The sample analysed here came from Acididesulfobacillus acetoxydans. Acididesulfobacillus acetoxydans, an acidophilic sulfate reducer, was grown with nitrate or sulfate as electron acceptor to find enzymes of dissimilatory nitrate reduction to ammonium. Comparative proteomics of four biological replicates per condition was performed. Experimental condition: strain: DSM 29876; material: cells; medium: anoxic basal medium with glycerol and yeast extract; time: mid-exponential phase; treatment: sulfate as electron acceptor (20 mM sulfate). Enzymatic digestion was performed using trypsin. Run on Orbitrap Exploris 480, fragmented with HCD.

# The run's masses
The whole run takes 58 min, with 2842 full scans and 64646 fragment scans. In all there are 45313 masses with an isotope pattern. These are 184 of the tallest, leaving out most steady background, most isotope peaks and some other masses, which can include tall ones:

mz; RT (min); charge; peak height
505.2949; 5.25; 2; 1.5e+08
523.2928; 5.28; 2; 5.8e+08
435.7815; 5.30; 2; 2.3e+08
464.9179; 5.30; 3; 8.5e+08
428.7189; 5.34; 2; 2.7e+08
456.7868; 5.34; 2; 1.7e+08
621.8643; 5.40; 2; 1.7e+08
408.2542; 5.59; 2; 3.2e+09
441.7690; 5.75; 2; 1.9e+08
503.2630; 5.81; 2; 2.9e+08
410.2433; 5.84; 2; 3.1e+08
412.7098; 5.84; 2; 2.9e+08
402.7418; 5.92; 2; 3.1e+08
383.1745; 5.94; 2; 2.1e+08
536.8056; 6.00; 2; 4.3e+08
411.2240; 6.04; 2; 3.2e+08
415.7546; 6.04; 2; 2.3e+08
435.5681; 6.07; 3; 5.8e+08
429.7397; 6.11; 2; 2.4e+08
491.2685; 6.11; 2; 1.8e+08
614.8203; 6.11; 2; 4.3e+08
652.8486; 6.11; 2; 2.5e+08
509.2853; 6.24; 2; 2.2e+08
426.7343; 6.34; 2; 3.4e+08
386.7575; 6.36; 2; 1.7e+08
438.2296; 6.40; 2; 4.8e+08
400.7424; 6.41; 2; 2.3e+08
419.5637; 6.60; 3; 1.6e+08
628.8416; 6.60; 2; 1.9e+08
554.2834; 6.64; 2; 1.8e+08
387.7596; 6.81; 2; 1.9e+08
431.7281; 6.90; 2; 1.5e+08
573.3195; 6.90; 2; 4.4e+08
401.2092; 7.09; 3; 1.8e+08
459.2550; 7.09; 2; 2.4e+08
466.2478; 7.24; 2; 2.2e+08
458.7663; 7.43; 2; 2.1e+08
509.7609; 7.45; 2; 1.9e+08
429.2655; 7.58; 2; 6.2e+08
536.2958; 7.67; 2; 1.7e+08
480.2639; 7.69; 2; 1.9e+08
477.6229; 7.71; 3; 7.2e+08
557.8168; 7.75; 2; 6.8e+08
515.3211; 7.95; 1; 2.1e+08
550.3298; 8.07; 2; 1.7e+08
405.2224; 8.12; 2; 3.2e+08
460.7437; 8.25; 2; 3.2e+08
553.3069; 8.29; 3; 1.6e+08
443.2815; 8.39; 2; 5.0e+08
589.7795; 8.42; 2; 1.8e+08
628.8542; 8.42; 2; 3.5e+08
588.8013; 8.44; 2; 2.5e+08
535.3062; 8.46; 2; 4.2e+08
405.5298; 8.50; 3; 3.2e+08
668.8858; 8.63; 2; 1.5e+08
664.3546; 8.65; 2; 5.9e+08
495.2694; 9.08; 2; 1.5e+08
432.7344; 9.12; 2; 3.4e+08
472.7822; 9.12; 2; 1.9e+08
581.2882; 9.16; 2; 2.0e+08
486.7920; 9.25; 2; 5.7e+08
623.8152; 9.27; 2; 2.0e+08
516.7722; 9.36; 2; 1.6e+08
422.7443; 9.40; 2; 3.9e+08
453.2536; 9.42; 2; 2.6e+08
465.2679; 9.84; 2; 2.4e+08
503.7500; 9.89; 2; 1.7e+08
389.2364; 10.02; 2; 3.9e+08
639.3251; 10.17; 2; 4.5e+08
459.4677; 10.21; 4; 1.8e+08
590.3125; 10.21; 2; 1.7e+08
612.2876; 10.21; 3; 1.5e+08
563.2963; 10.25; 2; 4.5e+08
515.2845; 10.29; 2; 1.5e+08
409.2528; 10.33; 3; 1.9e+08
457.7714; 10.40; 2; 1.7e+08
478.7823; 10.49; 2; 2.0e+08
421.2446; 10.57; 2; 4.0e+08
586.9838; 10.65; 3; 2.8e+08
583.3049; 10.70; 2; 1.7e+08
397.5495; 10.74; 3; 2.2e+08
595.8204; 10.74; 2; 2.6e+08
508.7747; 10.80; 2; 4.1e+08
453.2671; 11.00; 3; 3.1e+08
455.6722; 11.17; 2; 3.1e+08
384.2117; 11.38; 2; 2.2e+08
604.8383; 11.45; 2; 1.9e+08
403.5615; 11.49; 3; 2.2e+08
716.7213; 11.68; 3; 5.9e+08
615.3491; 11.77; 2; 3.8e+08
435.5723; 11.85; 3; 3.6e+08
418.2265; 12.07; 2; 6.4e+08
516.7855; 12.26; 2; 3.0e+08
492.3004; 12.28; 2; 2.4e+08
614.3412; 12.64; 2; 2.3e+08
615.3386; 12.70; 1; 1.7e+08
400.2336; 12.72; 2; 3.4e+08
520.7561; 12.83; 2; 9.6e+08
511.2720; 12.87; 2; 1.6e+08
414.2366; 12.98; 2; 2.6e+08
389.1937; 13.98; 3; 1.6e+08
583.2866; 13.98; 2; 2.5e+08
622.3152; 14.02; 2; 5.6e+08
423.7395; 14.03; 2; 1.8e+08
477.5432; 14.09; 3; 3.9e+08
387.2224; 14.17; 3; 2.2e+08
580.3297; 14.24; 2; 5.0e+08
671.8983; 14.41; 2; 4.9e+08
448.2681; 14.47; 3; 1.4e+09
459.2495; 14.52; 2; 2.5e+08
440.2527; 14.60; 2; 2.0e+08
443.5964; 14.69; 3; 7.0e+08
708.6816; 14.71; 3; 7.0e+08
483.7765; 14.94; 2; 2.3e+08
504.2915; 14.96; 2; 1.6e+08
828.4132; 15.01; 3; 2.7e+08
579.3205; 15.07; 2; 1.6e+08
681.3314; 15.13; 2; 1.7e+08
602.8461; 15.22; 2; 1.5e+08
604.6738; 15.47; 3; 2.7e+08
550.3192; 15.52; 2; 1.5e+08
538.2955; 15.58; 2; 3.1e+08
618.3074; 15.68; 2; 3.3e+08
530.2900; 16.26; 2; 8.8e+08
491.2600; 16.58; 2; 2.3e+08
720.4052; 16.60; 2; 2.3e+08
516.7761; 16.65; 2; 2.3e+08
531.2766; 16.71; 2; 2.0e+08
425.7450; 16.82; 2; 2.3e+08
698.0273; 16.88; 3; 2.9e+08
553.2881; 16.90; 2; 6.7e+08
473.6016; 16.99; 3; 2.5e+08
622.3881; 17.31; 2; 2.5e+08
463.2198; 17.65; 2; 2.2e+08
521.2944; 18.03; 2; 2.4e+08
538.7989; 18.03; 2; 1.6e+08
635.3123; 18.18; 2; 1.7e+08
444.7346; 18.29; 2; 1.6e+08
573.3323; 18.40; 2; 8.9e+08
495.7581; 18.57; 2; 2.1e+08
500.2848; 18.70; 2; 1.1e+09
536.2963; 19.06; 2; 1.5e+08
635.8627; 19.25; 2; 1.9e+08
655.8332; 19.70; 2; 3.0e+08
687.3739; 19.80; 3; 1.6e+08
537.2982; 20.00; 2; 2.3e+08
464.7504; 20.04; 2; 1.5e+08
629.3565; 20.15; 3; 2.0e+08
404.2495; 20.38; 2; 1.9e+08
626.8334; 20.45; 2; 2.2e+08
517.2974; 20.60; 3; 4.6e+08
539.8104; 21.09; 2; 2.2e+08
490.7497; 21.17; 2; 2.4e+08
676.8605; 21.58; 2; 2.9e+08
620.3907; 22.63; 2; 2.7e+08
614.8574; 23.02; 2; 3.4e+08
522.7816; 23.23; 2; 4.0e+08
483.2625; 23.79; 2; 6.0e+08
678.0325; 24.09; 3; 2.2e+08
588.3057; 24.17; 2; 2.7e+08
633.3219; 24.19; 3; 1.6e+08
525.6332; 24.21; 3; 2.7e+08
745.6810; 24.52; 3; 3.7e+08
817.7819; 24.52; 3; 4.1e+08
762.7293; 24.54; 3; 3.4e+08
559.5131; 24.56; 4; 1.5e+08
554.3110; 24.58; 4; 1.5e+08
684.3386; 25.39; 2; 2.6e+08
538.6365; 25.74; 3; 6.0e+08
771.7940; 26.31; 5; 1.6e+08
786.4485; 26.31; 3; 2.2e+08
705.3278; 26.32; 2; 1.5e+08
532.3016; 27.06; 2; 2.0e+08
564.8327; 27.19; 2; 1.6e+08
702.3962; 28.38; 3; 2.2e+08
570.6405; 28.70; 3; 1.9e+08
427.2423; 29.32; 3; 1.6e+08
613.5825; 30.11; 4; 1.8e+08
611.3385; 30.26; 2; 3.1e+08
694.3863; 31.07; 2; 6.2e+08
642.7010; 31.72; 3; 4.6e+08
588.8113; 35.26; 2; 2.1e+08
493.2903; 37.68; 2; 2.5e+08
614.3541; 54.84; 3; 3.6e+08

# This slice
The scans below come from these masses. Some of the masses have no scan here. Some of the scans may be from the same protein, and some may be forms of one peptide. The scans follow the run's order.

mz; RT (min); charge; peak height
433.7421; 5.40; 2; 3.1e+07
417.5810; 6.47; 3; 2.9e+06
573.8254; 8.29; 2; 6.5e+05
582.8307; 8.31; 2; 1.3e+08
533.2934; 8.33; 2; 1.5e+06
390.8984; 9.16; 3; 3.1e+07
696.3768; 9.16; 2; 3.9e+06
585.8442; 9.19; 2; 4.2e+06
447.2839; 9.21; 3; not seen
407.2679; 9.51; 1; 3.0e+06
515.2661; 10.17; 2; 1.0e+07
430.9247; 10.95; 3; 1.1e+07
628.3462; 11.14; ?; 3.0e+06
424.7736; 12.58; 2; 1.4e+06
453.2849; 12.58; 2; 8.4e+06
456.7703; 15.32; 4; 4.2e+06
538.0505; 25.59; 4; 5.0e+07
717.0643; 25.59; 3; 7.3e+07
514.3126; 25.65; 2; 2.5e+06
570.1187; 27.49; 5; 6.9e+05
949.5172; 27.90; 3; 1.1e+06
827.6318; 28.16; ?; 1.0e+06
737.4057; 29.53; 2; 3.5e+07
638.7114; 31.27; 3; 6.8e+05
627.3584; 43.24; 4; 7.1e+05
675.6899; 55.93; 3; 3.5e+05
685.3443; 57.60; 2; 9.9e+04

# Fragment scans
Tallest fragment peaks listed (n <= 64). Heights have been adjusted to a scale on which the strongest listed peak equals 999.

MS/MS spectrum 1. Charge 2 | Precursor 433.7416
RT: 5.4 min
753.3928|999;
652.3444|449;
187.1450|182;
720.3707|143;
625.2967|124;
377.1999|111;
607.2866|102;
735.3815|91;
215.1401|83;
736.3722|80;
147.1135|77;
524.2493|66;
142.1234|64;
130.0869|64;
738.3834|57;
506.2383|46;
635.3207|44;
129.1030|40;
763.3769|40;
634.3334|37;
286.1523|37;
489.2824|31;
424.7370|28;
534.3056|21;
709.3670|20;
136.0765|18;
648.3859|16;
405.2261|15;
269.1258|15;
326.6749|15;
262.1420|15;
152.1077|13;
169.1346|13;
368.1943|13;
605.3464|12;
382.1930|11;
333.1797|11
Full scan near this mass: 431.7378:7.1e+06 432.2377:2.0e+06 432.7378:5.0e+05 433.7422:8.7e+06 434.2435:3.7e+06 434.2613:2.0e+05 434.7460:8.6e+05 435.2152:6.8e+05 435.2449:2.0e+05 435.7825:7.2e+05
Candidates:
1) ITYRADK [99%]
From: Large ribosomal subunit protein uL1 (rplA, A0A8S0X3I8)
Assignments:
  753.3928 y(6)
  652.3444 y(5)
  187.1450 a(2)
  720.3707 b(6)
  377.1999 y(6)++
  735.3815 y(6)-H2O
  215.1401 b(2)
  736.3722 y(6)-NH3
  147.1135 y(1)
  130.0869 y(1)-NH3
  506.2383 internal-YRAD
  635.3207 y(5)-NH3
  129.1030 y(1)-H2O
  634.3334 y(5)-H2O
  489.2824 y(4)
  424.7370 prec-H2O++
  534.3056 b(4)
  136.0765 Y immonium
  326.6749 y(5)++
  262.1420 y(2)
  368.1943 y(6)-H2O++
  605.3464 b(5)
  333.1797 y(3)

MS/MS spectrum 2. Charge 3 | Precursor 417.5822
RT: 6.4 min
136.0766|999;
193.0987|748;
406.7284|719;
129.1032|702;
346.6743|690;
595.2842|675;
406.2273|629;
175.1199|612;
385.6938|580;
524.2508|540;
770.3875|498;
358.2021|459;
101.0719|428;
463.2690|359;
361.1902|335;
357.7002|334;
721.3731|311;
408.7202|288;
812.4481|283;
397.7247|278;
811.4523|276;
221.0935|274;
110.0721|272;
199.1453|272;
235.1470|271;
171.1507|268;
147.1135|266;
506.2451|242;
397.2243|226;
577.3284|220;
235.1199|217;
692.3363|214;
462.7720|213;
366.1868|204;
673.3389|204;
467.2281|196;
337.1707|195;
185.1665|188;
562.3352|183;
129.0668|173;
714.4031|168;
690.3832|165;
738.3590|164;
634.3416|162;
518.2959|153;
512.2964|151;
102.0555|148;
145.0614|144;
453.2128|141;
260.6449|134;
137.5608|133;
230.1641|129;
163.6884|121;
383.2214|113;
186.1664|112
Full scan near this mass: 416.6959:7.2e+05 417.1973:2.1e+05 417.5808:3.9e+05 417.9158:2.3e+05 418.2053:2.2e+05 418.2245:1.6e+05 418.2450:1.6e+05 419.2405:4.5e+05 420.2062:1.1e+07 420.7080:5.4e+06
Candidates:
1) GAVVLPHGTGKSK [99%]
From: Large ribosomal subunit protein uL1 (rplA, A0A8S0X3I8)
Assignments:
  129.1032 y(1)-H2O
  406.2273 y(8)++
  101.0719 a(2)
  357.7002 y(7)++
  811.4523 y(8)
  110.0721 H immonium
  147.1135 y(1)
  397.2243 y(8)-H2O++
  577.3284 y(6)
  462.7720 y(9)++
  129.0668 b(2)
  714.4031 y(7)
  512.2964 y(10)++

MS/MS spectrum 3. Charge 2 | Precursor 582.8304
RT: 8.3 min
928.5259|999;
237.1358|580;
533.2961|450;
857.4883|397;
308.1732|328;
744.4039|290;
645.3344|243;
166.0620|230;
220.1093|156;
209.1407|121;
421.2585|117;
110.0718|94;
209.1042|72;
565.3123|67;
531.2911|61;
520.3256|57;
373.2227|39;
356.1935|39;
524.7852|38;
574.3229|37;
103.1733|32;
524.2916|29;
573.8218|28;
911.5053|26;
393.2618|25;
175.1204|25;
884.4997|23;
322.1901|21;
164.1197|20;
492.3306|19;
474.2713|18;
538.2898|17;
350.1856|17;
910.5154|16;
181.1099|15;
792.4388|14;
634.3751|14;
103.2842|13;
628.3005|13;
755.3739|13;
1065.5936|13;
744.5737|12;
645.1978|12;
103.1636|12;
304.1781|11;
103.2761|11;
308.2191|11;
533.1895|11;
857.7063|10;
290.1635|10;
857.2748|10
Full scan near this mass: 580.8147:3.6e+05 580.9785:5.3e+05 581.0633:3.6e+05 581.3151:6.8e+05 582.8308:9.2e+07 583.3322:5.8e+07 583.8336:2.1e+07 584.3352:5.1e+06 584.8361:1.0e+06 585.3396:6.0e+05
Candidates:
1) VHALVNGTPTR [99%]
From: Large ribosomal subunit protein bL28 (rpmB, A0A8S0Y022)
Assignments:
  928.5259 y(9)
  237.1358 b(2)
  533.2961 y(10)++
  857.4883 y(8)
  308.1732 b(3)
  744.4039 y(7)
  645.3344 y(6)
  209.1407 a(2)
  421.2585 b(4)
  110.0718 H immonium
  209.1042 internal-HA
  531.2911 y(5)
  520.3256 b(5)
  373.2227 y(3)
  356.1935 y(3)-NH3
  524.7852 y(10)-NH3++
  574.3229 prec-NH3++
  524.2916 y(10)-H2O++
  573.8218 prec-H2O++
  911.5053 y(9)-NH3
  393.2618 a(4)
  175.1204 y(1)
  322.1901 internal-HAL
  492.3306 a(5)
  474.2713 y(4)
  910.5154 y(9)-H2O
  181.1099 internal-HA-CO
  792.4388 b(8)
  634.3751 b(6)
  1065.5936 y(10)
  290.1635 b(3)-H2O

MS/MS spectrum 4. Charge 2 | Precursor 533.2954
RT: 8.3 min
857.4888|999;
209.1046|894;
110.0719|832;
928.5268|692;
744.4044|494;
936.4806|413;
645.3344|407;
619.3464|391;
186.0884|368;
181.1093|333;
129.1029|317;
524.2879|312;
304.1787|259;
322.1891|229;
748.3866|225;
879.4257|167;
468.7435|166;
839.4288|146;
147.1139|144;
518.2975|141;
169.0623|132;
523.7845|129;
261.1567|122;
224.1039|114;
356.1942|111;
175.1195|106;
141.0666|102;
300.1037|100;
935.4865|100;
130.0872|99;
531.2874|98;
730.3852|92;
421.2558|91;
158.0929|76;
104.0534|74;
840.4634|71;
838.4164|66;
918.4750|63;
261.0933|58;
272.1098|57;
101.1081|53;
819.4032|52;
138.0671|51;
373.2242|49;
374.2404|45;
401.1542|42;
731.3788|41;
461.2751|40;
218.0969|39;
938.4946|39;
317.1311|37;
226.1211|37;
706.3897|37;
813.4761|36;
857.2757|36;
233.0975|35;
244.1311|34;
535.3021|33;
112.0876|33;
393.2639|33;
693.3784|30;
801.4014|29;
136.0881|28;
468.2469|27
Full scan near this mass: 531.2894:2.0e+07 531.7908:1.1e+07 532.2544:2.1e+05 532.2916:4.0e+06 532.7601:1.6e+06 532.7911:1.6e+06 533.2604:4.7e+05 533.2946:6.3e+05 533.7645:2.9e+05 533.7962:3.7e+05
Relative to scan 3, the neutral mass is about 99.07 Da lighter. The peaks in common include scan 3's y(1), y(3), y(5), y(6), y(7), y(8) and y(9). Moved by the same mass: that scan's b(3) to 209.1046 (b(2) here), b(4) to 322.1891 (b(3) here), b(5) to 421.2558 (b(4) here), b(6) to 535.3021 (b(5) here), b(8) to 693.3784 (b(7) here).
Candidates:
1) HALVNGTPTR [99%]
From: Large ribosomal subunit protein bL28 (rpmB, A0A8S0Y022)
Assignments:
  857.4888 y(8)
  209.1046 b(2)
  110.0719 H immonium
  928.5268 y(9)
  744.4044 y(7)
  645.3344 y(6)
  181.1093 a(2)
  524.2879 prec-H2O++
  304.1787 b(3)-H2O
  322.1891 b(3)
  356.1942 y(3)-NH3
  175.1195 y(1)
  531.2874 y(5)
  421.2558 b(4)
  158.0929 y(1)-NH3
  840.4634 y(8)-NH3
  373.2242 y(3)
  535.3021 b(5)
  112.0876 R-NH3 immonium
  393.2639 a(4)
  693.3784 b(7)

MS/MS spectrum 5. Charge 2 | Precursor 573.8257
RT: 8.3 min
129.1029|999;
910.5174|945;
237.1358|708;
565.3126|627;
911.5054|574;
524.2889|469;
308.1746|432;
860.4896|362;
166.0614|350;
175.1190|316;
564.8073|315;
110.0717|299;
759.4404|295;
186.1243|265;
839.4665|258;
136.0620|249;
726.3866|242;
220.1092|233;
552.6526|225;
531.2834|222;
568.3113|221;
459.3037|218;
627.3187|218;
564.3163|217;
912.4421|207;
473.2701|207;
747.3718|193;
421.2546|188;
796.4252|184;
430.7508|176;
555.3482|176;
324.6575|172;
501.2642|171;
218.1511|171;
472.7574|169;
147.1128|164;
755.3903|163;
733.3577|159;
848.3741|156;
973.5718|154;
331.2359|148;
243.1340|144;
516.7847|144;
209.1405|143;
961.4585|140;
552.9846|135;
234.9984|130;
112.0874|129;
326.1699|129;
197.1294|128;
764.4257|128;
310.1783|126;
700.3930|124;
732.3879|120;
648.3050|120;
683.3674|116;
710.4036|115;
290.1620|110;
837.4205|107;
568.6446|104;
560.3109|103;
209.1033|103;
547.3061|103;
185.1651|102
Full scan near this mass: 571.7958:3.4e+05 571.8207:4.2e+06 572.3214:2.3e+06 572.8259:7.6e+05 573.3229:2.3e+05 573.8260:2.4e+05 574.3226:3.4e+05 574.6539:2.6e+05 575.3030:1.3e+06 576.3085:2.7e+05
Candidates:
1) VHALVNGT[Dehydrated]PTR [40%]
2) VHALVNGTPT[Dehydrated]R [40%]
3) something else [20%]
Positional isomers that this scan does not fully resolve.
From: Large ribosomal subunit protein bL28 (rpmB, A0A8S0Y022), if the peptide is right
Assignments under the best match:
  910.5174 y(9)
  237.1358 b(2)
  565.3126 prec-NH3++
  524.2889 y(10)++
  308.1746 b(3)
  175.1190 y(1)
  564.8073 prec-H2O++
  110.0717 H immonium
  839.4665 y(8)
  726.3866 y(7)
  627.3187 y(6)
  421.2546 b(4)
  209.1405 a(2)
  112.0874 R-NH3 immonium
  290.1620 b(3)-H2O

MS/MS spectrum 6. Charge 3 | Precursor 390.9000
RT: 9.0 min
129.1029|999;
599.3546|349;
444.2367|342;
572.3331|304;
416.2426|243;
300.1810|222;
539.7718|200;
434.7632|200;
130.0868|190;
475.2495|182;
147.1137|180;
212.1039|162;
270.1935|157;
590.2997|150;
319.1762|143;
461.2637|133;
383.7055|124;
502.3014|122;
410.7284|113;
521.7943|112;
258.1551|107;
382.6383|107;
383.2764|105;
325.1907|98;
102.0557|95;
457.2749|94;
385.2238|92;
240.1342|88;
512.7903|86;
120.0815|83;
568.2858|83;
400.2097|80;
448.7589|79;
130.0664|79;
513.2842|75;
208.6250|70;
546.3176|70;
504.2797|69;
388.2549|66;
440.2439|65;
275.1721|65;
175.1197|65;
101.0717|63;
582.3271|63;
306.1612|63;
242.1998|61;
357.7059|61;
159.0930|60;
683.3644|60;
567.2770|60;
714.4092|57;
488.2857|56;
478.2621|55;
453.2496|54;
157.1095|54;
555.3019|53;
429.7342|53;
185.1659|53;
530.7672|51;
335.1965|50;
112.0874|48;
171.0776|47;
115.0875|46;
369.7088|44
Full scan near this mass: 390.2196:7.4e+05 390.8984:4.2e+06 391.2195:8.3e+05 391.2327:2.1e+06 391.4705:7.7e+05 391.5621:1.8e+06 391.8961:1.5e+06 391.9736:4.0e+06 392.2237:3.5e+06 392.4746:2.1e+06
Candidates:
1) RTWKPNLQK [99%]
From: Large ribosomal subunit protein bL28 (rpmB, A0A8S0Y022)
Assignments:
  129.1029 y(1)-H2O
  599.3546 y(5)
  444.2367 b(3)
  572.3331 b(4)
  416.2426 a(3)
  300.1810 y(5)++
  130.0868 y(1)-NH3
  147.1137 y(1)
  383.7055 b(6)-NH3++
  502.3014 y(4)
  258.1551 b(2)
  325.1907 internal-PNL
  385.2238 prec-NH3+++
  512.7903 b(8)++
  448.7589 b(7)++
  513.2842 internal-TWKP
  504.2797 b(8)-NH3++
  388.2549 y(3)
  440.2439 b(7)-NH3++
  275.1721 y(2)
  101.0717 Q immonium
  582.3271 y(5)-NH3
  159.0930 W immonium
  453.2496 internal-PNLQ
  555.3019 b(4)-NH3
  335.1965 b(5)++
  112.0874 R-NH3 immonium

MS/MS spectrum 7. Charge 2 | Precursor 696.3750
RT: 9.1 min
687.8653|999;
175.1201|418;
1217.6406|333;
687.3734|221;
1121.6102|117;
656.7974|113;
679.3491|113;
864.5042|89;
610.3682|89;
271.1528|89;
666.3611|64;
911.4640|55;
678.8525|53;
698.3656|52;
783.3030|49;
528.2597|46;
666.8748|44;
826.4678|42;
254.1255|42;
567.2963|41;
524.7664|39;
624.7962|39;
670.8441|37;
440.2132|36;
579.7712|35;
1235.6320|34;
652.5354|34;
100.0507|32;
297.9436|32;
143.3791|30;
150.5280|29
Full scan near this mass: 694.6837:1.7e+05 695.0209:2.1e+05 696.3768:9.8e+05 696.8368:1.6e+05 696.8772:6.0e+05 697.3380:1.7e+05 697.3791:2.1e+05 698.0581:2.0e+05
Candidates:
1) NRQEAVKLYDR [99%]
From: Large ribosomal subunit protein uL1 (rplA, A0A8S0X3I8)
Assignments:
  687.8653 prec-NH3++
  175.1201 y(1)
  1217.6406 b(10)
  687.3734 prec-H2O++
  1121.6102 y(9)
  864.5042 y(7)
  271.1528 b(2)
  698.3656 b(6)
  528.2597 b(4)
  826.4678 b(7)
  254.1255 b(2)-NH3

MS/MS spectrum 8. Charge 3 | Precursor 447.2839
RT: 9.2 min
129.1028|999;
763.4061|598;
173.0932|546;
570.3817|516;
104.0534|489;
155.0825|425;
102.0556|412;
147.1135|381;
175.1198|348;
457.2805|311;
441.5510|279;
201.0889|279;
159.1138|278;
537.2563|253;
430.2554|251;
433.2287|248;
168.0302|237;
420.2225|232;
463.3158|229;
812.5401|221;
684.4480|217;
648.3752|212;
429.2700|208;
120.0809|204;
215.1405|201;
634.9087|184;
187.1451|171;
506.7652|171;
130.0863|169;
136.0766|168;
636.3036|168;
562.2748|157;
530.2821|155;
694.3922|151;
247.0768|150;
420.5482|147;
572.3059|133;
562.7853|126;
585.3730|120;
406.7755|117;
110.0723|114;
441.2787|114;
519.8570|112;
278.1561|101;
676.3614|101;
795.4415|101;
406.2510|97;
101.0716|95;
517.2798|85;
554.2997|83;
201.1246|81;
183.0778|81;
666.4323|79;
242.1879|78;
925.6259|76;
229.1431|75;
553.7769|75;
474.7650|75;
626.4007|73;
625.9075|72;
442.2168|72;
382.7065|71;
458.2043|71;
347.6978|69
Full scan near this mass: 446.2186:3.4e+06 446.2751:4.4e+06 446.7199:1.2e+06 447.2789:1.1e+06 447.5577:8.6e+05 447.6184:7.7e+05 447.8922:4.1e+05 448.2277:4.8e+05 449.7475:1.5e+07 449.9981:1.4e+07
Candidates:
1) AETLIKVKPAAAK [99%]
From: Large ribosomal subunit protein uL1 (rplA, A0A8S0X3I8)
Assignments:
  129.1028 y(1)-H2O
  173.0932 a(2)
  570.3817 y(11)++
  102.0556 E immonium
  147.1135 y(1)
  457.2805 y(5)
  201.0889 b(2)
  463.3158 y(9)++
  812.5401 y(8)
  684.4480 y(7)
  634.9087 y(12)++
  130.0863 y(1)-NH3
  585.3730 y(6)
  406.7755 y(8)++
  441.2787 prec-H2O+++
  519.8570 y(10)++
  201.1246 y(2)-NH3
  183.0778 b(2)-H2O
  925.6259 y(9)
  229.1431 y(5)++

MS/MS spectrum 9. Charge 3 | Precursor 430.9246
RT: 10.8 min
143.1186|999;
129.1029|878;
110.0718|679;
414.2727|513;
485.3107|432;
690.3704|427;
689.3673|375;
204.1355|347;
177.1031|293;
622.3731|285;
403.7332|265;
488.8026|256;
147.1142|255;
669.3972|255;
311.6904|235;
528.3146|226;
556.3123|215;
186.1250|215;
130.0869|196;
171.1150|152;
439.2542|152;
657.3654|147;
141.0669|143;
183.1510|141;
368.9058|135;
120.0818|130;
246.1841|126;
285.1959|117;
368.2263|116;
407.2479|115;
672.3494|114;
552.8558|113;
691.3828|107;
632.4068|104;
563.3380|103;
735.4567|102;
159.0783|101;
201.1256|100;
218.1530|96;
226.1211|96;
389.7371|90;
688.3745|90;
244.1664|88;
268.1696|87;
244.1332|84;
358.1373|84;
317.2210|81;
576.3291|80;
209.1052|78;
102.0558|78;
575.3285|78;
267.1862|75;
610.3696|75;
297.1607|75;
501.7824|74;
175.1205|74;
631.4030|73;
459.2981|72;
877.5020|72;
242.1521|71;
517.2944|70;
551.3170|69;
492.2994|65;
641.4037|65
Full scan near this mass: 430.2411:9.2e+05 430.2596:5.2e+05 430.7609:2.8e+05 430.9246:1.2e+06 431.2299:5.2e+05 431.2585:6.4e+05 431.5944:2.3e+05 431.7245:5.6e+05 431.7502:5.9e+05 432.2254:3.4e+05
Candidates:
1) ADKAGIIHAPIGK [99%]
From: Large ribosomal subunit protein uL1 (rplA, A0A8S0X3I8)
Assignments:
  143.1186 internal-GI-CO
  129.1029 y(1)-H2O
  110.0718 H immonium
  414.2727 y(4)
  485.3107 y(5)
  204.1355 y(2)
  622.3731 y(6)
  403.7332 b(8)++
  488.8026 y(10)++
  147.1142 y(1)
  669.3972 b(7)
  311.6904 y(6)++
  528.3146 a(6)
  556.3123 b(6)
  186.1250 y(2)-H2O
  130.0869 y(1)-NH3
  171.1150 internal-GI
  439.2542 b(9)++
  368.9058 y(11)+++
  368.2263 y(7)++
  407.2479 y(12)+++
  552.8558 y(11)++
  735.4567 y(7)
  159.0783 a(2)
  268.1696 internal-PIG
  244.1332 internal-DK
  317.2210 y(3)
  209.1052 internal-HA
  610.3696 y(12)++
  297.1607 b(3)-H2O
  877.5020 b(9)
  242.1521 internal-AGI
  641.4037 a(7)

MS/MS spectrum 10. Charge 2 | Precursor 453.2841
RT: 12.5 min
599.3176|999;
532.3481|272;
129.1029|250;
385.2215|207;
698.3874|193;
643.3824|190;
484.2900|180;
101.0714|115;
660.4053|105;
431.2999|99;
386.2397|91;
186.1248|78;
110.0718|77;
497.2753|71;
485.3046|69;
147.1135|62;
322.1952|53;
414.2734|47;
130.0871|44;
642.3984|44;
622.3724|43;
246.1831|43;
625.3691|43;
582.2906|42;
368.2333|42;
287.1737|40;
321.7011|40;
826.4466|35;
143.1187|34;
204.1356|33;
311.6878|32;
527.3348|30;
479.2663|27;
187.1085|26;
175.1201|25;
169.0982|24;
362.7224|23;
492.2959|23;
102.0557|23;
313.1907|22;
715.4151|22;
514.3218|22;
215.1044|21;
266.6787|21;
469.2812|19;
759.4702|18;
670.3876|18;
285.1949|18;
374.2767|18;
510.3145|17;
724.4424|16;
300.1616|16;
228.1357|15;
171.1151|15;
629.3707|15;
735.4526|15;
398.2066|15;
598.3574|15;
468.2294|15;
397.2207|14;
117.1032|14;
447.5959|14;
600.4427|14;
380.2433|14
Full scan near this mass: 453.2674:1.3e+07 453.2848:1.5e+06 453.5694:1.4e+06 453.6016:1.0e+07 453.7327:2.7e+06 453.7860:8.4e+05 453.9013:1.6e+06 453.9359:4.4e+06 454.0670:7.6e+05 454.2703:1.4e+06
Against scan 9, the neutral mass is about 385.20 Da lighter. The peaks in common include scan 9's y(1), y(2), y(4), y(5), y(6), y(6)++, y(7) and y(7)++. Moved by the same mass: that scan's b(6) to 171.1151 (b(2) here), b(9) to 492.2959 (b(5) here).
Candidates:
1) GIIHAPIGK [90%]
From: Large ribosomal subunit protein uL1 (rplA, A0A8S0X3I8)
Assignments:
  129.1029 y(1)-H2O
  186.1248 y(2)-H2O
  110.0718 H immonium
  485.3046 y(5)
  147.1135 y(1)
  414.2734 y(4)
  130.0871 y(1)-NH3
  622.3724 y(6)
  368.2333 y(7)++
  143.1187 a(2)
  204.1356 y(2)
  311.6878 y(6)++
  187.1085 y(2)-NH3
  492.2959 b(5)
  759.4702 b(8)
  171.1151 b(2)
  735.4526 y(7)

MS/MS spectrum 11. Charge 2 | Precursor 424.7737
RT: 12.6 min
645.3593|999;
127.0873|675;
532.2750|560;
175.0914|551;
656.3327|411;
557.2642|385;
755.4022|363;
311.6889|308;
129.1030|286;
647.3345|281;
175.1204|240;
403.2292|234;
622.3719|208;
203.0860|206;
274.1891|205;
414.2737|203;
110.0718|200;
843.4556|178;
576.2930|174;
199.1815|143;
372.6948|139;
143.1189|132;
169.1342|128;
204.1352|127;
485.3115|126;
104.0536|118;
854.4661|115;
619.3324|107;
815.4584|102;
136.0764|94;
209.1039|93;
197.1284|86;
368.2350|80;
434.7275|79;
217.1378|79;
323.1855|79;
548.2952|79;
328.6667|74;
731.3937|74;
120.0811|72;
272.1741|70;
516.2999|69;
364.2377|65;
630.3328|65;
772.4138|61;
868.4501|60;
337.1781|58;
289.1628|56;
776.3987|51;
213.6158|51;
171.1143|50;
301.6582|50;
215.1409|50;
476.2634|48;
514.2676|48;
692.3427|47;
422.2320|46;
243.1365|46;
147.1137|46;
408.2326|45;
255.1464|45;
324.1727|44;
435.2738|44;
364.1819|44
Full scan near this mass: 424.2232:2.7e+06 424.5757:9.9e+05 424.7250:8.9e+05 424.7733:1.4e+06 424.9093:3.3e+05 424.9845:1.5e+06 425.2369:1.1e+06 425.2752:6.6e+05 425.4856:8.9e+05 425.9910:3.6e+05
Against scan 10, this peptide measures about 57.02 Da lighter. The two peak together, so the shorter may have broken off the longer in the ion source. Shared peaks include scan 10's y(1), y(2), y(4), y(5), y(6), y(6)++ and y(7)++. Moved by the same mass: scan 10's b(5) to 435.2738 (b(4) here).
Candidates:
1) IIHAPIGK [99%]
From: Large ribosomal subunit protein uL1 (rplA, A0A8S0X3I8)
Assignments:
  311.6889 y(6)++
  129.1030 y(1)-H2O
  622.3719 y(6)
  414.2737 y(4)
  110.0718 H immonium
  199.1815 a(2)
  204.1352 y(2)
  485.3115 y(5)
  368.2350 y(7)++
  364.2377 b(3)
  147.1137 y(1)
  435.2738 b(4)

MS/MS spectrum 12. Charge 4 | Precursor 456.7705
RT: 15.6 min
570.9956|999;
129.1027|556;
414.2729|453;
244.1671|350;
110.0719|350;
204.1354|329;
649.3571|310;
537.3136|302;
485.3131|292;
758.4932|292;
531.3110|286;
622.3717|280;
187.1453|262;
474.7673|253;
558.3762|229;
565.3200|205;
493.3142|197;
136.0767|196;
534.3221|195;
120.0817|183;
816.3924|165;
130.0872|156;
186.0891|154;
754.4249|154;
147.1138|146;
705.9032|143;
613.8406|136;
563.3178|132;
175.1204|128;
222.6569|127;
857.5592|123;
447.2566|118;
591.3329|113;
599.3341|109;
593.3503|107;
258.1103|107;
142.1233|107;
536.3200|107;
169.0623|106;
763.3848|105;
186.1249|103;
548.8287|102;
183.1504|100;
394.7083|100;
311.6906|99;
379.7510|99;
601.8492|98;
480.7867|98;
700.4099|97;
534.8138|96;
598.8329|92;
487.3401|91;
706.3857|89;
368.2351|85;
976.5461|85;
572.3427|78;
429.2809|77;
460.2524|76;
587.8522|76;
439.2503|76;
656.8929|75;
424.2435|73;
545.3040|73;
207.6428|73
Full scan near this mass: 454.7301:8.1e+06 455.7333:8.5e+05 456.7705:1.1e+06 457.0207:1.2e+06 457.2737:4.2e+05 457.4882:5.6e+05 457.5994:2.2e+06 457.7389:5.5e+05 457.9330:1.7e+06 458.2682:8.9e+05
Against scan 9, this peptide measures about 533.30 Da heavier. The peaks in common include that scan's y(1), y(2), y(4), y(5), y(6), y(6)++ and y(7)++. Moved by the same mass, divided by the ion's charge: that scan's b(9)++ to 705.9032 (b(13)++ here).
Candidates:
1) ITYRADKAGIIHAPIGK [99%]
From: Large ribosomal subunit protein uL1 (rplA, A0A8S0X3I8)
Assignments:
  570.9956 y(16)+++
  129.1027 y(1)-H2O
  414.2729 y(4)
  110.0719 H immonium
  204.1354 y(2)
  537.3136 y(15)+++
  485.3131 y(5)
  622.3717 y(6)
  187.1453 a(2)
  136.0767 Y immonium
  130.0872 y(1)-NH3
  754.4249 b(14)++
  147.1138 y(1)
  705.9032 b(13)++
  447.2566 b(12)+++
  186.1249 y(2)-H2O
  311.6906 y(6)++
  601.8492 b(11)++
  368.2351 y(7)++
  460.2524 b(8)++
  545.3040 b(10)++
  207.6428 y(4)++
Likely co-fragmented peptide: GQAEGAVSIAAIKR, 3+, precursor 457.60. Ions: y(1) 175.1204, b(2) 186.0891, y(4) 487.3401, y(5) 558.3762, y(7) 758.4932, y(8) 857.5592

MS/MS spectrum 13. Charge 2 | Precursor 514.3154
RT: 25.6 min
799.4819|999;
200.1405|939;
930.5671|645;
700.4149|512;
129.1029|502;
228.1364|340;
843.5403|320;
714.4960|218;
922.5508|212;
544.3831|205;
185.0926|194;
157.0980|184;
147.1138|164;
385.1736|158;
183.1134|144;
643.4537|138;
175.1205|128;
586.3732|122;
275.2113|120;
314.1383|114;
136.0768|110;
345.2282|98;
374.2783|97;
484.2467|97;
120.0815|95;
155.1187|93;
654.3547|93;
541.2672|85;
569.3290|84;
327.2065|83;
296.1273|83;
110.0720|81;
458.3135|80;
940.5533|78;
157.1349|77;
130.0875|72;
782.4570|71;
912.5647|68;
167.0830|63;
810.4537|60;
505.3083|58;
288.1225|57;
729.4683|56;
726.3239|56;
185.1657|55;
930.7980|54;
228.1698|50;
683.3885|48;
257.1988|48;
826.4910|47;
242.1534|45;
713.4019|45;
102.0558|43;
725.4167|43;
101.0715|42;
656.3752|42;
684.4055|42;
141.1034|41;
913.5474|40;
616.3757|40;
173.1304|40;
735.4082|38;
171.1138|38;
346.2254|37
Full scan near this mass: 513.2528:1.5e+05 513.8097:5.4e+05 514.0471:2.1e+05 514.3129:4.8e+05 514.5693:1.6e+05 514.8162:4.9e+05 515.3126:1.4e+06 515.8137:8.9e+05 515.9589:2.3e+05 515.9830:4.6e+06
Candidates:
1) PSEAVGIVKK [99%]
From: Large ribosomal subunit protein uL1 (rplA, A0A8S0X3I8)
Assignments:
  930.5671 y(9)
  129.1029 y(1)-H2O
  228.1364 internal-AVG
  843.5403 y(8)
  714.4960 y(7)
  544.3831 y(5)
  185.0926 b(2)
  157.0980 a(2)
  147.1138 y(1)
  385.1736 b(4)
  643.4537 y(6)
  275.2113 y(2)
  314.1383 b(3)
  374.2783 y(3)
  484.2467 b(5)
  654.3547 b(7)
  541.2672 b(6)
  296.1273 b(3)-H2O
  130.0875 y(1)-NH3
  912.5647 y(9)-H2O
  167.0830 b(2)-H2O
  505.3083 prec-H2O++
  288.1225 internal-SEA
  257.1988 y(2)-H2O
  826.4910 y(8)-NH3
  102.0558 E immonium
  913.5474 y(9)-NH3
  735.4082 b(8)-H2O

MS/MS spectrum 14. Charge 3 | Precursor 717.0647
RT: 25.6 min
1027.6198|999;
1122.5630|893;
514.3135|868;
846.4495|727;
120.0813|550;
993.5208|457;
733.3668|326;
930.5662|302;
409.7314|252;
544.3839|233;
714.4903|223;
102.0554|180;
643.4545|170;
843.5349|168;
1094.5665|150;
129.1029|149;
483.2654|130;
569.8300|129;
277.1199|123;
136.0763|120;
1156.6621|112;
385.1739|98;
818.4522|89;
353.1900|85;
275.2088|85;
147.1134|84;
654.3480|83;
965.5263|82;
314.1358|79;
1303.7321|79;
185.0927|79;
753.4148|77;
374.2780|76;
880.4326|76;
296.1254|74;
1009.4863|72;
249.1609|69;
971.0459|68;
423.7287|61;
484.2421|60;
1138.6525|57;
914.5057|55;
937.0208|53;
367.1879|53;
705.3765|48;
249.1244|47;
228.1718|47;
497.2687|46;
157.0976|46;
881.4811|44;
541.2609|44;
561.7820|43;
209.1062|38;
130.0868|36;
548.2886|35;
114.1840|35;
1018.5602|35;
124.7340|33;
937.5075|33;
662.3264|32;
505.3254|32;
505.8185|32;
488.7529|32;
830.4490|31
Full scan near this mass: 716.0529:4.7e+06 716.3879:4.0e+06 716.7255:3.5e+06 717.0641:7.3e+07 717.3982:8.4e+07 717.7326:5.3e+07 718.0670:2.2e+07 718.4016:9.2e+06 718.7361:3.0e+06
Relative to scan 13, this peptide measures about 1121.56 Da heavier. Shared peaks include that scan's y(1), y(2), y(3), y(5), y(6), y(7), y(8) and y(9).
Candidates:
1) LYDRNALFEPSEAVGIVKK [99%]
From: Large ribosomal subunit protein uL1 (rplA, A0A8S0X3I8)
Assignments:
  1027.6198 y(10)
  1122.5630 b(9)
  514.3135 y(10)++
  846.4495 b(7)
  120.0813 F immonium
  993.5208 b(8)
  733.3668 b(6)
  930.5662 y(9)
  544.3839 y(5)
  714.4903 y(7)
  102.0554 E immonium
  643.4545 y(6)
  843.5349 y(8)
  1094.5665 a(9)
  129.1029 y(1)-H2O
  569.8300 y(11)-H2O++
  277.1199 internal-FE
  136.0763 Y immonium
  1156.6621 y(11)
  385.1739 internal-PSEA
  818.4522 a(7)
  275.2088 y(2)
  147.1134 y(1)
  965.5263 a(8)
  314.1358 internal-EPS
  1303.7321 y(12)
  185.0927 internal-PS
  374.2780 y(3)
  296.1254 internal-EPS-H2O
  249.1609 a(2)
  423.7287 b(7)++
  484.2421 internal-PSEAV
  1138.6525 y(11)-H2O
  937.0208 y(17)++
  367.1879 b(6)++
  705.3765 a(6)
  249.1244 internal-FE-CO
  228.1718 internal-VK
  497.2687 b(8)++
  157.0976 internal-VG
  541.2609 internal-PSEAVG
  561.7820 b(9)++
  130.0868 y(1)-NH3
  548.2886 b(4)
  662.3264 b(5)
  488.7529 b(8)-NH3++

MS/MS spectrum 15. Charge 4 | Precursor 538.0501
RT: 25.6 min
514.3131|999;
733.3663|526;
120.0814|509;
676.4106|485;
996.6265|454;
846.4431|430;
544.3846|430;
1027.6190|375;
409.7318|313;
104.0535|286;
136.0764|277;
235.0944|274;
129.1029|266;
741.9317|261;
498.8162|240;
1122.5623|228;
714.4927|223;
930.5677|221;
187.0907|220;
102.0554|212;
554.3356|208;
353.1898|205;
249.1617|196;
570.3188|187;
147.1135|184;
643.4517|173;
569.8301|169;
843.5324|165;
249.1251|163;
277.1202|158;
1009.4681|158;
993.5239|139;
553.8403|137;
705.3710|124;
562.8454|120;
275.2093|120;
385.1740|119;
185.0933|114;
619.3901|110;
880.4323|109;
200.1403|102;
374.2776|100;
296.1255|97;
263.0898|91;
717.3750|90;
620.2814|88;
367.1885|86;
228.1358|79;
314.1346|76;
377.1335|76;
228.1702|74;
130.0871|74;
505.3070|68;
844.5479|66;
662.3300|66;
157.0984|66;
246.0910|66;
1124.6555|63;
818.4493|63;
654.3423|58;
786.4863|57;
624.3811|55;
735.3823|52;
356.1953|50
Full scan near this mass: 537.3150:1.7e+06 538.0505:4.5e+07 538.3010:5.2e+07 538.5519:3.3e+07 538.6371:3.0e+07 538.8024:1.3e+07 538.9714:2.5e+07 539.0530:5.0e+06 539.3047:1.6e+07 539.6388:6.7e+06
The same neutral mass as scan 14, in a different charge state and at about the same time. Recurring here: that scan's y(3), y(5), y(6), y(7), y(8), y(9), y(10) and y(10)++.
Candidates:
1) LYDRNALFEPSEAVGIVKK [99%]
From: Large ribosomal subunit protein uL1 (rplA, A0A8S0X3I8)
Assignments:
  514.3131 y(10)++
  733.3663 b(6)
  120.0814 F immonium
  846.4431 b(7)
  544.3846 y(5)
  1027.6190 y(10)
  136.0764 Y immonium
  129.1029 y(1)-H2O
  1122.5623 b(9)
  714.4927 y(7)
  930.5677 y(9)
  102.0554 E immonium
  249.1617 a(2)
  570.3188 y(11)-NH3++
  147.1135 y(1)
  643.4517 y(6)
  569.8301 y(11)-H2O++
  843.5324 y(8)
  249.1251 internal-FE-CO
  277.1202 internal-FE
  993.5239 b(8)
  705.3710 a(6)
  275.2093 y(2)
  385.1740 internal-PSEA
  185.0933 internal-PS
  374.2776 y(3)
  296.1255 internal-EPS-H2O
  367.1885 b(6)++
  228.1358 internal-AVG
  314.1346 internal-EPS
  228.1702 internal-VK
  130.0871 y(1)-NH3
  505.3070 y(10)-H2O++
  662.3300 b(5)
  157.0984 internal-VG

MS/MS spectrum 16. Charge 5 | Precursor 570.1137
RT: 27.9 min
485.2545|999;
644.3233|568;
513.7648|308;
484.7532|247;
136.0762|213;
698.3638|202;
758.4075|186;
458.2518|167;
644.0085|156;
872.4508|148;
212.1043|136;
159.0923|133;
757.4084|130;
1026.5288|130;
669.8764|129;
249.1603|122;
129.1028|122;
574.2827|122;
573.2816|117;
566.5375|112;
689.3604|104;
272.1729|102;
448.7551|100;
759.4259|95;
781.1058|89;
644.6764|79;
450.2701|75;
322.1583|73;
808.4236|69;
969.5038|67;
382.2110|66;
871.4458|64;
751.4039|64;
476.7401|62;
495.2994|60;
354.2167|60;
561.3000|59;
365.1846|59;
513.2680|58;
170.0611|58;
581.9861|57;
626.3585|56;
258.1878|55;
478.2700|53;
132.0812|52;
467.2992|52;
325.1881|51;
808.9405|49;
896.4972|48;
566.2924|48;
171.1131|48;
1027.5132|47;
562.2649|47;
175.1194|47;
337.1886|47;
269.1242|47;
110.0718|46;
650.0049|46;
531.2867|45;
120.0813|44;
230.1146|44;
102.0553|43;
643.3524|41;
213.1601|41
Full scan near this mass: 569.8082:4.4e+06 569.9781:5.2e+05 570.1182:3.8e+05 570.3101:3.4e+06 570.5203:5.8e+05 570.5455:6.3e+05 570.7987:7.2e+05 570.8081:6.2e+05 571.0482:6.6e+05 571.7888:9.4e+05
Candidates:
1) NRQEAVKLYDRNALFEPSEAVGIVK [60%]
2) something else [40%]
From: Large ribosomal subunit protein uL1 (rplA, A0A8S0X3I8), if the peptide is right
Assignments:
  136.0762 Y immonium
  698.3638 b(6)
  129.1028 y(1)-H2O
  450.2701 y(9)++
  650.0049 b(16)+++
  120.0813 F immonium
  102.0553 E immonium
Likely co-fragmented peptide: LGPNIADWPR, 2+, precursor 569.81. Ions: b(2) 171.1131, y(1) 175.1194, y(2) 272.1729, b(4) 382.2110, y(3) 458.2518, y(4) 573.2816, y(7) 871.4458

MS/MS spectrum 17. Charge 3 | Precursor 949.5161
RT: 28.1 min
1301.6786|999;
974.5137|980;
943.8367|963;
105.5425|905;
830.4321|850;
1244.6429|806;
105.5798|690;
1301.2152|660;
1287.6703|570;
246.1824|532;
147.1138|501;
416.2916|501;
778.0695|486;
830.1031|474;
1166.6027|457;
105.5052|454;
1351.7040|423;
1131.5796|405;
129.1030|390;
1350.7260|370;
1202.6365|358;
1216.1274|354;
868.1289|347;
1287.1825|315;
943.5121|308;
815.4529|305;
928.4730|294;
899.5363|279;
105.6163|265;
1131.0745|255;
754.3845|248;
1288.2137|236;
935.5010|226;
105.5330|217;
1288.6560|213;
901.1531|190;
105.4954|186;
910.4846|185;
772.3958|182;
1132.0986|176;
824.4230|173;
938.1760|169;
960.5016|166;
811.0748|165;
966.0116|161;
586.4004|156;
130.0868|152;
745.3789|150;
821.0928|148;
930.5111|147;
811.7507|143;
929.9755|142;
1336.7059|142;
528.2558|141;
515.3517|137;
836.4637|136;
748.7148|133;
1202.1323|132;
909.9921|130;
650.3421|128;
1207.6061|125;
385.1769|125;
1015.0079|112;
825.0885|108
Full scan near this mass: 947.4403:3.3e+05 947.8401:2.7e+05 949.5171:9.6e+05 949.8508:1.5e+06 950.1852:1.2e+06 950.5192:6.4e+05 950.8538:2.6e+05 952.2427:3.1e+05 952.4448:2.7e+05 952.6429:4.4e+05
Candidates:
1) NRQEAVKLYDRNALFEPSEAVGIVK [90%]
From: Large ribosomal subunit protein uL1 (rplA, A0A8S0X3I8)
Assignments:
  974.5137 b(16)++
  943.8367 prec-NH3+++
  1244.6429 b(22)++
  246.1824 y(2)
  147.1138 y(1)
  416.2916 y(4)
  1166.6027 b(20)++
  1131.5796 b(19)++ M+1
  129.1030 y(1)-H2O
  1350.7260 b(24)++
  1216.1274 b(21)++
  943.5121 prec-H2O+++
  815.4529 y(15)++
  899.5363 y(9)
  1131.0745 b(19)++
  966.0116 b(16)-NH3++
  586.4004 y(6)
  130.0868 y(1)-NH3
  528.2558 b(4)
  515.3517 y(5)
  836.4637 b(14)++
  909.9921 b(15)++
  1207.6061 b(21)-NH3++
  385.1769 internal-PSEA

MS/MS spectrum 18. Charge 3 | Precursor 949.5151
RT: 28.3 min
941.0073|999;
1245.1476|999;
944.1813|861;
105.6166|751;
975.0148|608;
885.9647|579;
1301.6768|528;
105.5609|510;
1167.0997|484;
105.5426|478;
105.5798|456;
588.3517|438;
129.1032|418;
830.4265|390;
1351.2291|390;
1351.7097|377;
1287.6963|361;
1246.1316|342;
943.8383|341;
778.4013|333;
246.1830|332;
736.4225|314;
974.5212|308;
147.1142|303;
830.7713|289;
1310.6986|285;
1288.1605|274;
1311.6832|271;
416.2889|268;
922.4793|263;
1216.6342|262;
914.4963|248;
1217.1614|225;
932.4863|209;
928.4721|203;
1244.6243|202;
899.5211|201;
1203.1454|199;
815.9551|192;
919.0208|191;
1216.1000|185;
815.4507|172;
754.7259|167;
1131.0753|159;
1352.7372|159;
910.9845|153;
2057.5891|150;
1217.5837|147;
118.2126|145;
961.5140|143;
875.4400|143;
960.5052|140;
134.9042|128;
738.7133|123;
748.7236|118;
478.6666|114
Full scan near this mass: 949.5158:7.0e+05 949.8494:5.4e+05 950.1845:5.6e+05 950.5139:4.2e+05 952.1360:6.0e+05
Same precursor as scan 17 and at about the same time. Shared peaks include scan 17's b(16)++, b(19)++, b(22)++, y(1), y(2), y(4), y(9) and y(15)++.
Candidates:
1) NRQEAVKLYDRNALFEPSEAVGIVK [90%]
From: Large ribosomal subunit protein uL1 (rplA, A0A8S0X3I8)
Assignments:
  944.1813 prec-NH3+++ M+1
  975.0148 b(16)++ M+1
  129.1032 y(1)-H2O
  943.8383 prec-NH3+++
  246.1830 y(2)
  974.5212 b(16)++
  147.1142 y(1)
  416.2889 y(4)
  1244.6243 b(22)++
  899.5211 y(9)
  815.9551 y(15)++ M+1
  1216.1000 b(21)++
  815.4507 y(15)++
  1131.0753 b(19)++

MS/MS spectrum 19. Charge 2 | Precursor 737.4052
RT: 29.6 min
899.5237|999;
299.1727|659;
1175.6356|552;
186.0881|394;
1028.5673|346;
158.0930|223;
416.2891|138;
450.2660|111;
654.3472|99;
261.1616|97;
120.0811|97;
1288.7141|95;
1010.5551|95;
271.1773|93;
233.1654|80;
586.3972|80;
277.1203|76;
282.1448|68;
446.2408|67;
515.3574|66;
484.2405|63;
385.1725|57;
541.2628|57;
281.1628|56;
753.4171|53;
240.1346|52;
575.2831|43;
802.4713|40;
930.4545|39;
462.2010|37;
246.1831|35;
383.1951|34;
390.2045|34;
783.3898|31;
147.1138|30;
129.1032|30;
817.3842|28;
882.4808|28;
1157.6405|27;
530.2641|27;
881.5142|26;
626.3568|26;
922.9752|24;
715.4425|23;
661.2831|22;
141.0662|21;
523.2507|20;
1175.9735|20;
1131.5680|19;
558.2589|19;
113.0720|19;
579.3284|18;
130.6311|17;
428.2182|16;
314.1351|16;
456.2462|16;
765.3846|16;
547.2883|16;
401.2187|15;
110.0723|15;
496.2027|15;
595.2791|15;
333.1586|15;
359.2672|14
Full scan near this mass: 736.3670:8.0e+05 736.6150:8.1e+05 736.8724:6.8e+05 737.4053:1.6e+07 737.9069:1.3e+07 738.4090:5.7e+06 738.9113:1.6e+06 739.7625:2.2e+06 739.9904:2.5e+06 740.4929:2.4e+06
Compared with scan 18, the neutral mass is about 1372.73 Da lighter. Recurring here: that scan's y(1), y(2), y(4) and y(9).
Candidates:
1) NALFEPSEAVGIVK [99%]
From: Large ribosomal subunit protein uL1 (rplA, A0A8S0X3I8)
Assignments:
  899.5237 y(9)
  299.1727 b(3)
  1175.6356 y(11)
  186.0881 b(2)
  1028.5673 y(10)
  158.0930 a(2)
  416.2891 y(4)
  450.2660 y(9)++
  261.1616 internal-LF
  120.0811 F immonium
  1288.7141 y(12)
  1010.5551 y(10)-H2O
  271.1773 a(3)
  233.1654 internal-LF-CO
  586.3972 y(6)
  277.1203 internal-FE
  282.1448 b(3)-NH3
  446.2408 b(4)
  515.3574 y(5)
  484.2405 internal-PSEAV
  385.1725 internal-PSEA
  541.2628 internal-PSEAVG
  281.1628 b(3)-H2O
  575.2831 b(5)
  802.4713 y(8)
  246.1831 y(2)
  390.2045 internal-LFE
  147.1138 y(1)
  129.1032 y(1)-H2O
  881.5142 y(9)-H2O
  715.4425 y(7)
  558.2589 b(5)-NH3
  314.1351 internal-EPS
  547.2883 a(5)
  359.2672 y(3)

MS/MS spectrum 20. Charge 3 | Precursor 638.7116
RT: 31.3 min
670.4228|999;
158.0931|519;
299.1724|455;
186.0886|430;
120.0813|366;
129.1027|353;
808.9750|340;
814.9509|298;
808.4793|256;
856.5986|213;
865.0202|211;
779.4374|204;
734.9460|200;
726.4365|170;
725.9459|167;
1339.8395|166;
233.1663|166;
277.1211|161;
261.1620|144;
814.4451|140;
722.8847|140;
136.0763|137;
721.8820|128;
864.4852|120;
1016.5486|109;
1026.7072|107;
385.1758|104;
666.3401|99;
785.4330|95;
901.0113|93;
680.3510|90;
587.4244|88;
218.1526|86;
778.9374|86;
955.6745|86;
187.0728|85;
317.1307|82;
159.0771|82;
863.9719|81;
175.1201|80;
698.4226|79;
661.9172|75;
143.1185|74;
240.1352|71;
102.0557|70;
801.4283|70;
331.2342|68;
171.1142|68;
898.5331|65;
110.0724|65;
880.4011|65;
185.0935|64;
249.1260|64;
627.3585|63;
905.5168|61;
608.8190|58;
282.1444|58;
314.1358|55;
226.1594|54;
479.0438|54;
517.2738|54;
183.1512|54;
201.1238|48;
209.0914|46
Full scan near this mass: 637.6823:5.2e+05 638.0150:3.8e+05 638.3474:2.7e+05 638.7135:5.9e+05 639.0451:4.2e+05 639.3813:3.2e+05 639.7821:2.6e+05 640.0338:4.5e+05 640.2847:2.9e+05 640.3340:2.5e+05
Compared with scan 19, the neutral mass is about 440.32 Da heavier. Shared peaks include that scan's b(2) and b(3). Moved by the same mass: scan 19's y(1) to 587.4244 (y(5) here), y(4) to 856.5986 (y(8) here), y(5) to 955.6745 (y(9) here), y(6) to 1026.7072 (y(10) here), y(9) to 1339.8395 (y(13) here).
Candidates:
1) NALFEPSEAVGIVKKIAK [99%]
From: Large ribosomal subunit protein uL1 (rplA, A0A8S0X3I8)
Assignments:
  670.4228 y(13)++
  158.0931 a(2)
  299.1724 b(3)
  186.0886 b(2)
  120.0813 F immonium
  129.1027 y(1)-H2O
  808.9750 y(15)++ M+1
  808.4793 y(15)++
  856.5986 y(8)
  865.0202 y(16)++
  734.9460 y(14)++
  726.4365 y(14)-NH3++
  725.9459 y(14)-H2O++
  1339.8395 y(13)
  233.1663 internal-LF-CO
  277.1211 internal-FE
  261.1620 internal-LF
  1026.7072 y(10)
  385.1758 internal-PSEA
  587.4244 y(5)
  218.1526 y(2)
  955.6745 y(9)
  661.9172 y(13)-NH3++
  143.1185 internal-AV-CO
  102.0557 E immonium
  331.2342 y(3)
  171.1142 internal-AV
  185.0935 internal-PS
  249.1260 internal-FE-CO
  282.1444 b(3)-NH3
  314.1358 internal-EPS
  201.1238 y(2)-NH3

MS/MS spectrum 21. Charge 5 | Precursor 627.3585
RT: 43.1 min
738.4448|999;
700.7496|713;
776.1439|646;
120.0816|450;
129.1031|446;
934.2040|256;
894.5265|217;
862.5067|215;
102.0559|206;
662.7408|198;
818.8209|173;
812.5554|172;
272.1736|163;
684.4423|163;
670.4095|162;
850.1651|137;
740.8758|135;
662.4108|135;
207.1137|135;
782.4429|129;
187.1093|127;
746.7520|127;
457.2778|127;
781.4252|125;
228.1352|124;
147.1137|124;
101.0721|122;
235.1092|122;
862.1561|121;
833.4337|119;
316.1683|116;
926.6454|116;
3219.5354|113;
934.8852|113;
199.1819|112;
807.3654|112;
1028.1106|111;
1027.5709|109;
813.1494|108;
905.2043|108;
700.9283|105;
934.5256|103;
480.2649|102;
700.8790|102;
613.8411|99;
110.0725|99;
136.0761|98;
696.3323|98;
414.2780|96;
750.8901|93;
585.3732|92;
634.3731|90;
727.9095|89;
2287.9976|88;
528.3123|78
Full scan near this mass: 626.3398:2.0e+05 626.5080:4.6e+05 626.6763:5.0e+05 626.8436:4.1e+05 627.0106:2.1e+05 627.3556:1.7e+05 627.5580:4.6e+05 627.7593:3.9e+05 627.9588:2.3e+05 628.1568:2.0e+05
Against scan 8, this peptide measures about 1792.93 Da heavier. Shared peaks include scan 8's y(1), y(5), y(6), y(7) and y(8).
Candidates:
1) VSFSEEQLLDNYRVLAETLIKVKPAAAK [90%]
From: Large ribosomal subunit protein uL1 (rplA, A0A8S0X3I8)
Assignments:
  738.4448 y(20)+++
  700.7496 y(19)+++
  776.1439 y(21)+++
  120.0816 F immonium
  129.1031 y(1)-H2O
  102.0559 E immonium
  662.7408 y(18)+++ M+1
  818.8209 y(22)+++
  812.5554 y(8)
  684.4423 y(7)
  670.4095 y(13)++
  662.4108 y(18)+++
  207.1137 internal-SF-CO
  187.1093 b(2)
  457.2778 y(5)
  147.1137 y(1)
  101.0721 Q immonium
  235.1092 internal-SF
  316.1683 b(3)-H2O
  807.3654 b(7)
  136.0761 Y immonium
  585.3732 y(6)

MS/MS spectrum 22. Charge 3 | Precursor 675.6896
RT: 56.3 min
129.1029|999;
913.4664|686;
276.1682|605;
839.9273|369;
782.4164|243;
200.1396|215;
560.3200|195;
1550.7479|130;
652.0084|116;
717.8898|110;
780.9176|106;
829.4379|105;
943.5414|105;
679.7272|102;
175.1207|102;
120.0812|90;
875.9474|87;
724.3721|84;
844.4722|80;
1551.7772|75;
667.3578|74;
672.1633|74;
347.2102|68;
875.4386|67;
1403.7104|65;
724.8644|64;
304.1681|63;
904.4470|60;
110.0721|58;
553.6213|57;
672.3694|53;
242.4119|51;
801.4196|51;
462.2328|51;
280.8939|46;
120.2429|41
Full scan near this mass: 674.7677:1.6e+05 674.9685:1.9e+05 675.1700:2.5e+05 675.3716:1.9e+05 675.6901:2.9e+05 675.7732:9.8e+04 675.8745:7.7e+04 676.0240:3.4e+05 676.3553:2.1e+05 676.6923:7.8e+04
Candidates:
1) AKFDETVDAAFRLGIDTR [90%]
From: Large ribosomal subunit protein uL1 (rplA, A0A8S0X3I8)
Assignments:
  913.4664 y(16)++
  276.1682 y(2)
  839.9273 y(15)++
  782.4164 y(14)++
  200.1396 b(2)
  560.3200 y(10)++
  652.0084 y(17)+++
  717.8898 y(13)++
  175.1207 y(1)
  120.0812 F immonium
  875.9474 b(16)++ M+1
  724.3721 b(13)-NH3++
  667.3578 y(12)++
  347.2102 b(3)
  875.4386 b(16)++
  904.4470 y(16)-H2O++
  462.2328 b(4)

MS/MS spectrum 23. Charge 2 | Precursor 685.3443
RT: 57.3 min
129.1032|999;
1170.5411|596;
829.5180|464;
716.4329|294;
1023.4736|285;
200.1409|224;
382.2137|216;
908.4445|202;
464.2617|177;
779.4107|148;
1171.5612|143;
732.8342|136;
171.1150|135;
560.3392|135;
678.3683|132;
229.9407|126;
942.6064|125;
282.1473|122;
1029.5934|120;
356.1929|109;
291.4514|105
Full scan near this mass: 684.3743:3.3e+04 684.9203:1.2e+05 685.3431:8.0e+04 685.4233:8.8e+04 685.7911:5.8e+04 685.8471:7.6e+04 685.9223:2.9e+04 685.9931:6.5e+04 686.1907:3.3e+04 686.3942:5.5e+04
Candidates:
1) AKFDETVDAAFR [99%]
From: Large ribosomal subunit protein uL1 (rplA, A0A8S0X3I8)
Assignments:
  1170.5411 y(10)
  1023.4736 y(9)
  200.1409 b(2)
  908.4445 y(8)
  464.2617 y(4)
  779.4107 y(7)
  678.3683 y(6)
Likely co-fragmented peptide: LGANAILGVSLAAAK, 2+, precursor 684.92. Ions: b(4) 356.1929, y(6) 560.3392, y(8) 716.4329, y(9) 829.5180

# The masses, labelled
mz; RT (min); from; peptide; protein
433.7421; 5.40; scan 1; ITYRADK; rplA
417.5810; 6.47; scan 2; GAVVLPHGTGKSK; rplA
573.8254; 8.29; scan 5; VHALVNGT[Dehydrated]PTR (only a guess); rpmB, if the peptide is right
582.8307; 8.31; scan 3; VHALVNGTPTR; rpmB
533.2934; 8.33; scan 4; HALVNGTPTR; rpmB
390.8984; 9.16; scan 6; RTWKPNLQK; rpmB
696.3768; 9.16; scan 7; NRQEAVKLYDR; rplA
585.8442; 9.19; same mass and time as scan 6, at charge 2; RTWKPNLQK; rpmB
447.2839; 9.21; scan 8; AETLIKVKPAAAK; rplA
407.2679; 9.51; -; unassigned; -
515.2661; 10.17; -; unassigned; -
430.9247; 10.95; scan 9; ADKAGIIHAPIGK; rplA
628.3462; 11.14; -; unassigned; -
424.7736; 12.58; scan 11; IIHAPIGK; rplA
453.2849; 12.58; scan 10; GIIHAPIGK; rplA
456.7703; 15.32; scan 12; ITYRADKAGIIHAPIGK; rplA
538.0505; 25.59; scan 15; LYDRNALFEPSEAVGIVKK; rplA
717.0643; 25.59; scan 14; LYDRNALFEPSEAVGIVKK; rplA
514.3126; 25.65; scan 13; PSEAVGIVKK; rplA
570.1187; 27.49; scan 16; NRQEAVKLYDRNALFEPSEAVGIVK (uncertain); rplA, if the peptide is right
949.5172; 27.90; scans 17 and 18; NRQEAVKLYDRNALFEPSEAVGIVK; rplA
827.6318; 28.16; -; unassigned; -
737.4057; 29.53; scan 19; NALFEPSEAVGIVK; rplA
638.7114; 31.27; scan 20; NALFEPSEAVGIVKKIAK; rplA
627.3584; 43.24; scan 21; VSFSEEQLLDNYRVLAETLIKVKPAAAK; rplA
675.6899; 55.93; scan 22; AKFDETVDAAFRLGIDTR; rplA
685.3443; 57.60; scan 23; AKFDETVDAAFR; rplA

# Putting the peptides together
- Scans 1, 2, 7, 8, 9, 10, 11, 12, 13, 14, 15, 17, 18, 19, 20, 21, 22 and 23: 16 peptides of Large ribosomal subunit protein uL1 (rplA, A0A8S0X3I8). These scans cover residues 7-53, 61-73 and 161-205 of its 230 residues. Scan 16 may belong here too.
- Scans 3, 4 and 6: 3 peptides of Large ribosomal subunit protein bL28 (rpmB, A0A8S0Y022). These scans cover residues 27-46 of its 63 residues. Scan 5 may belong here too.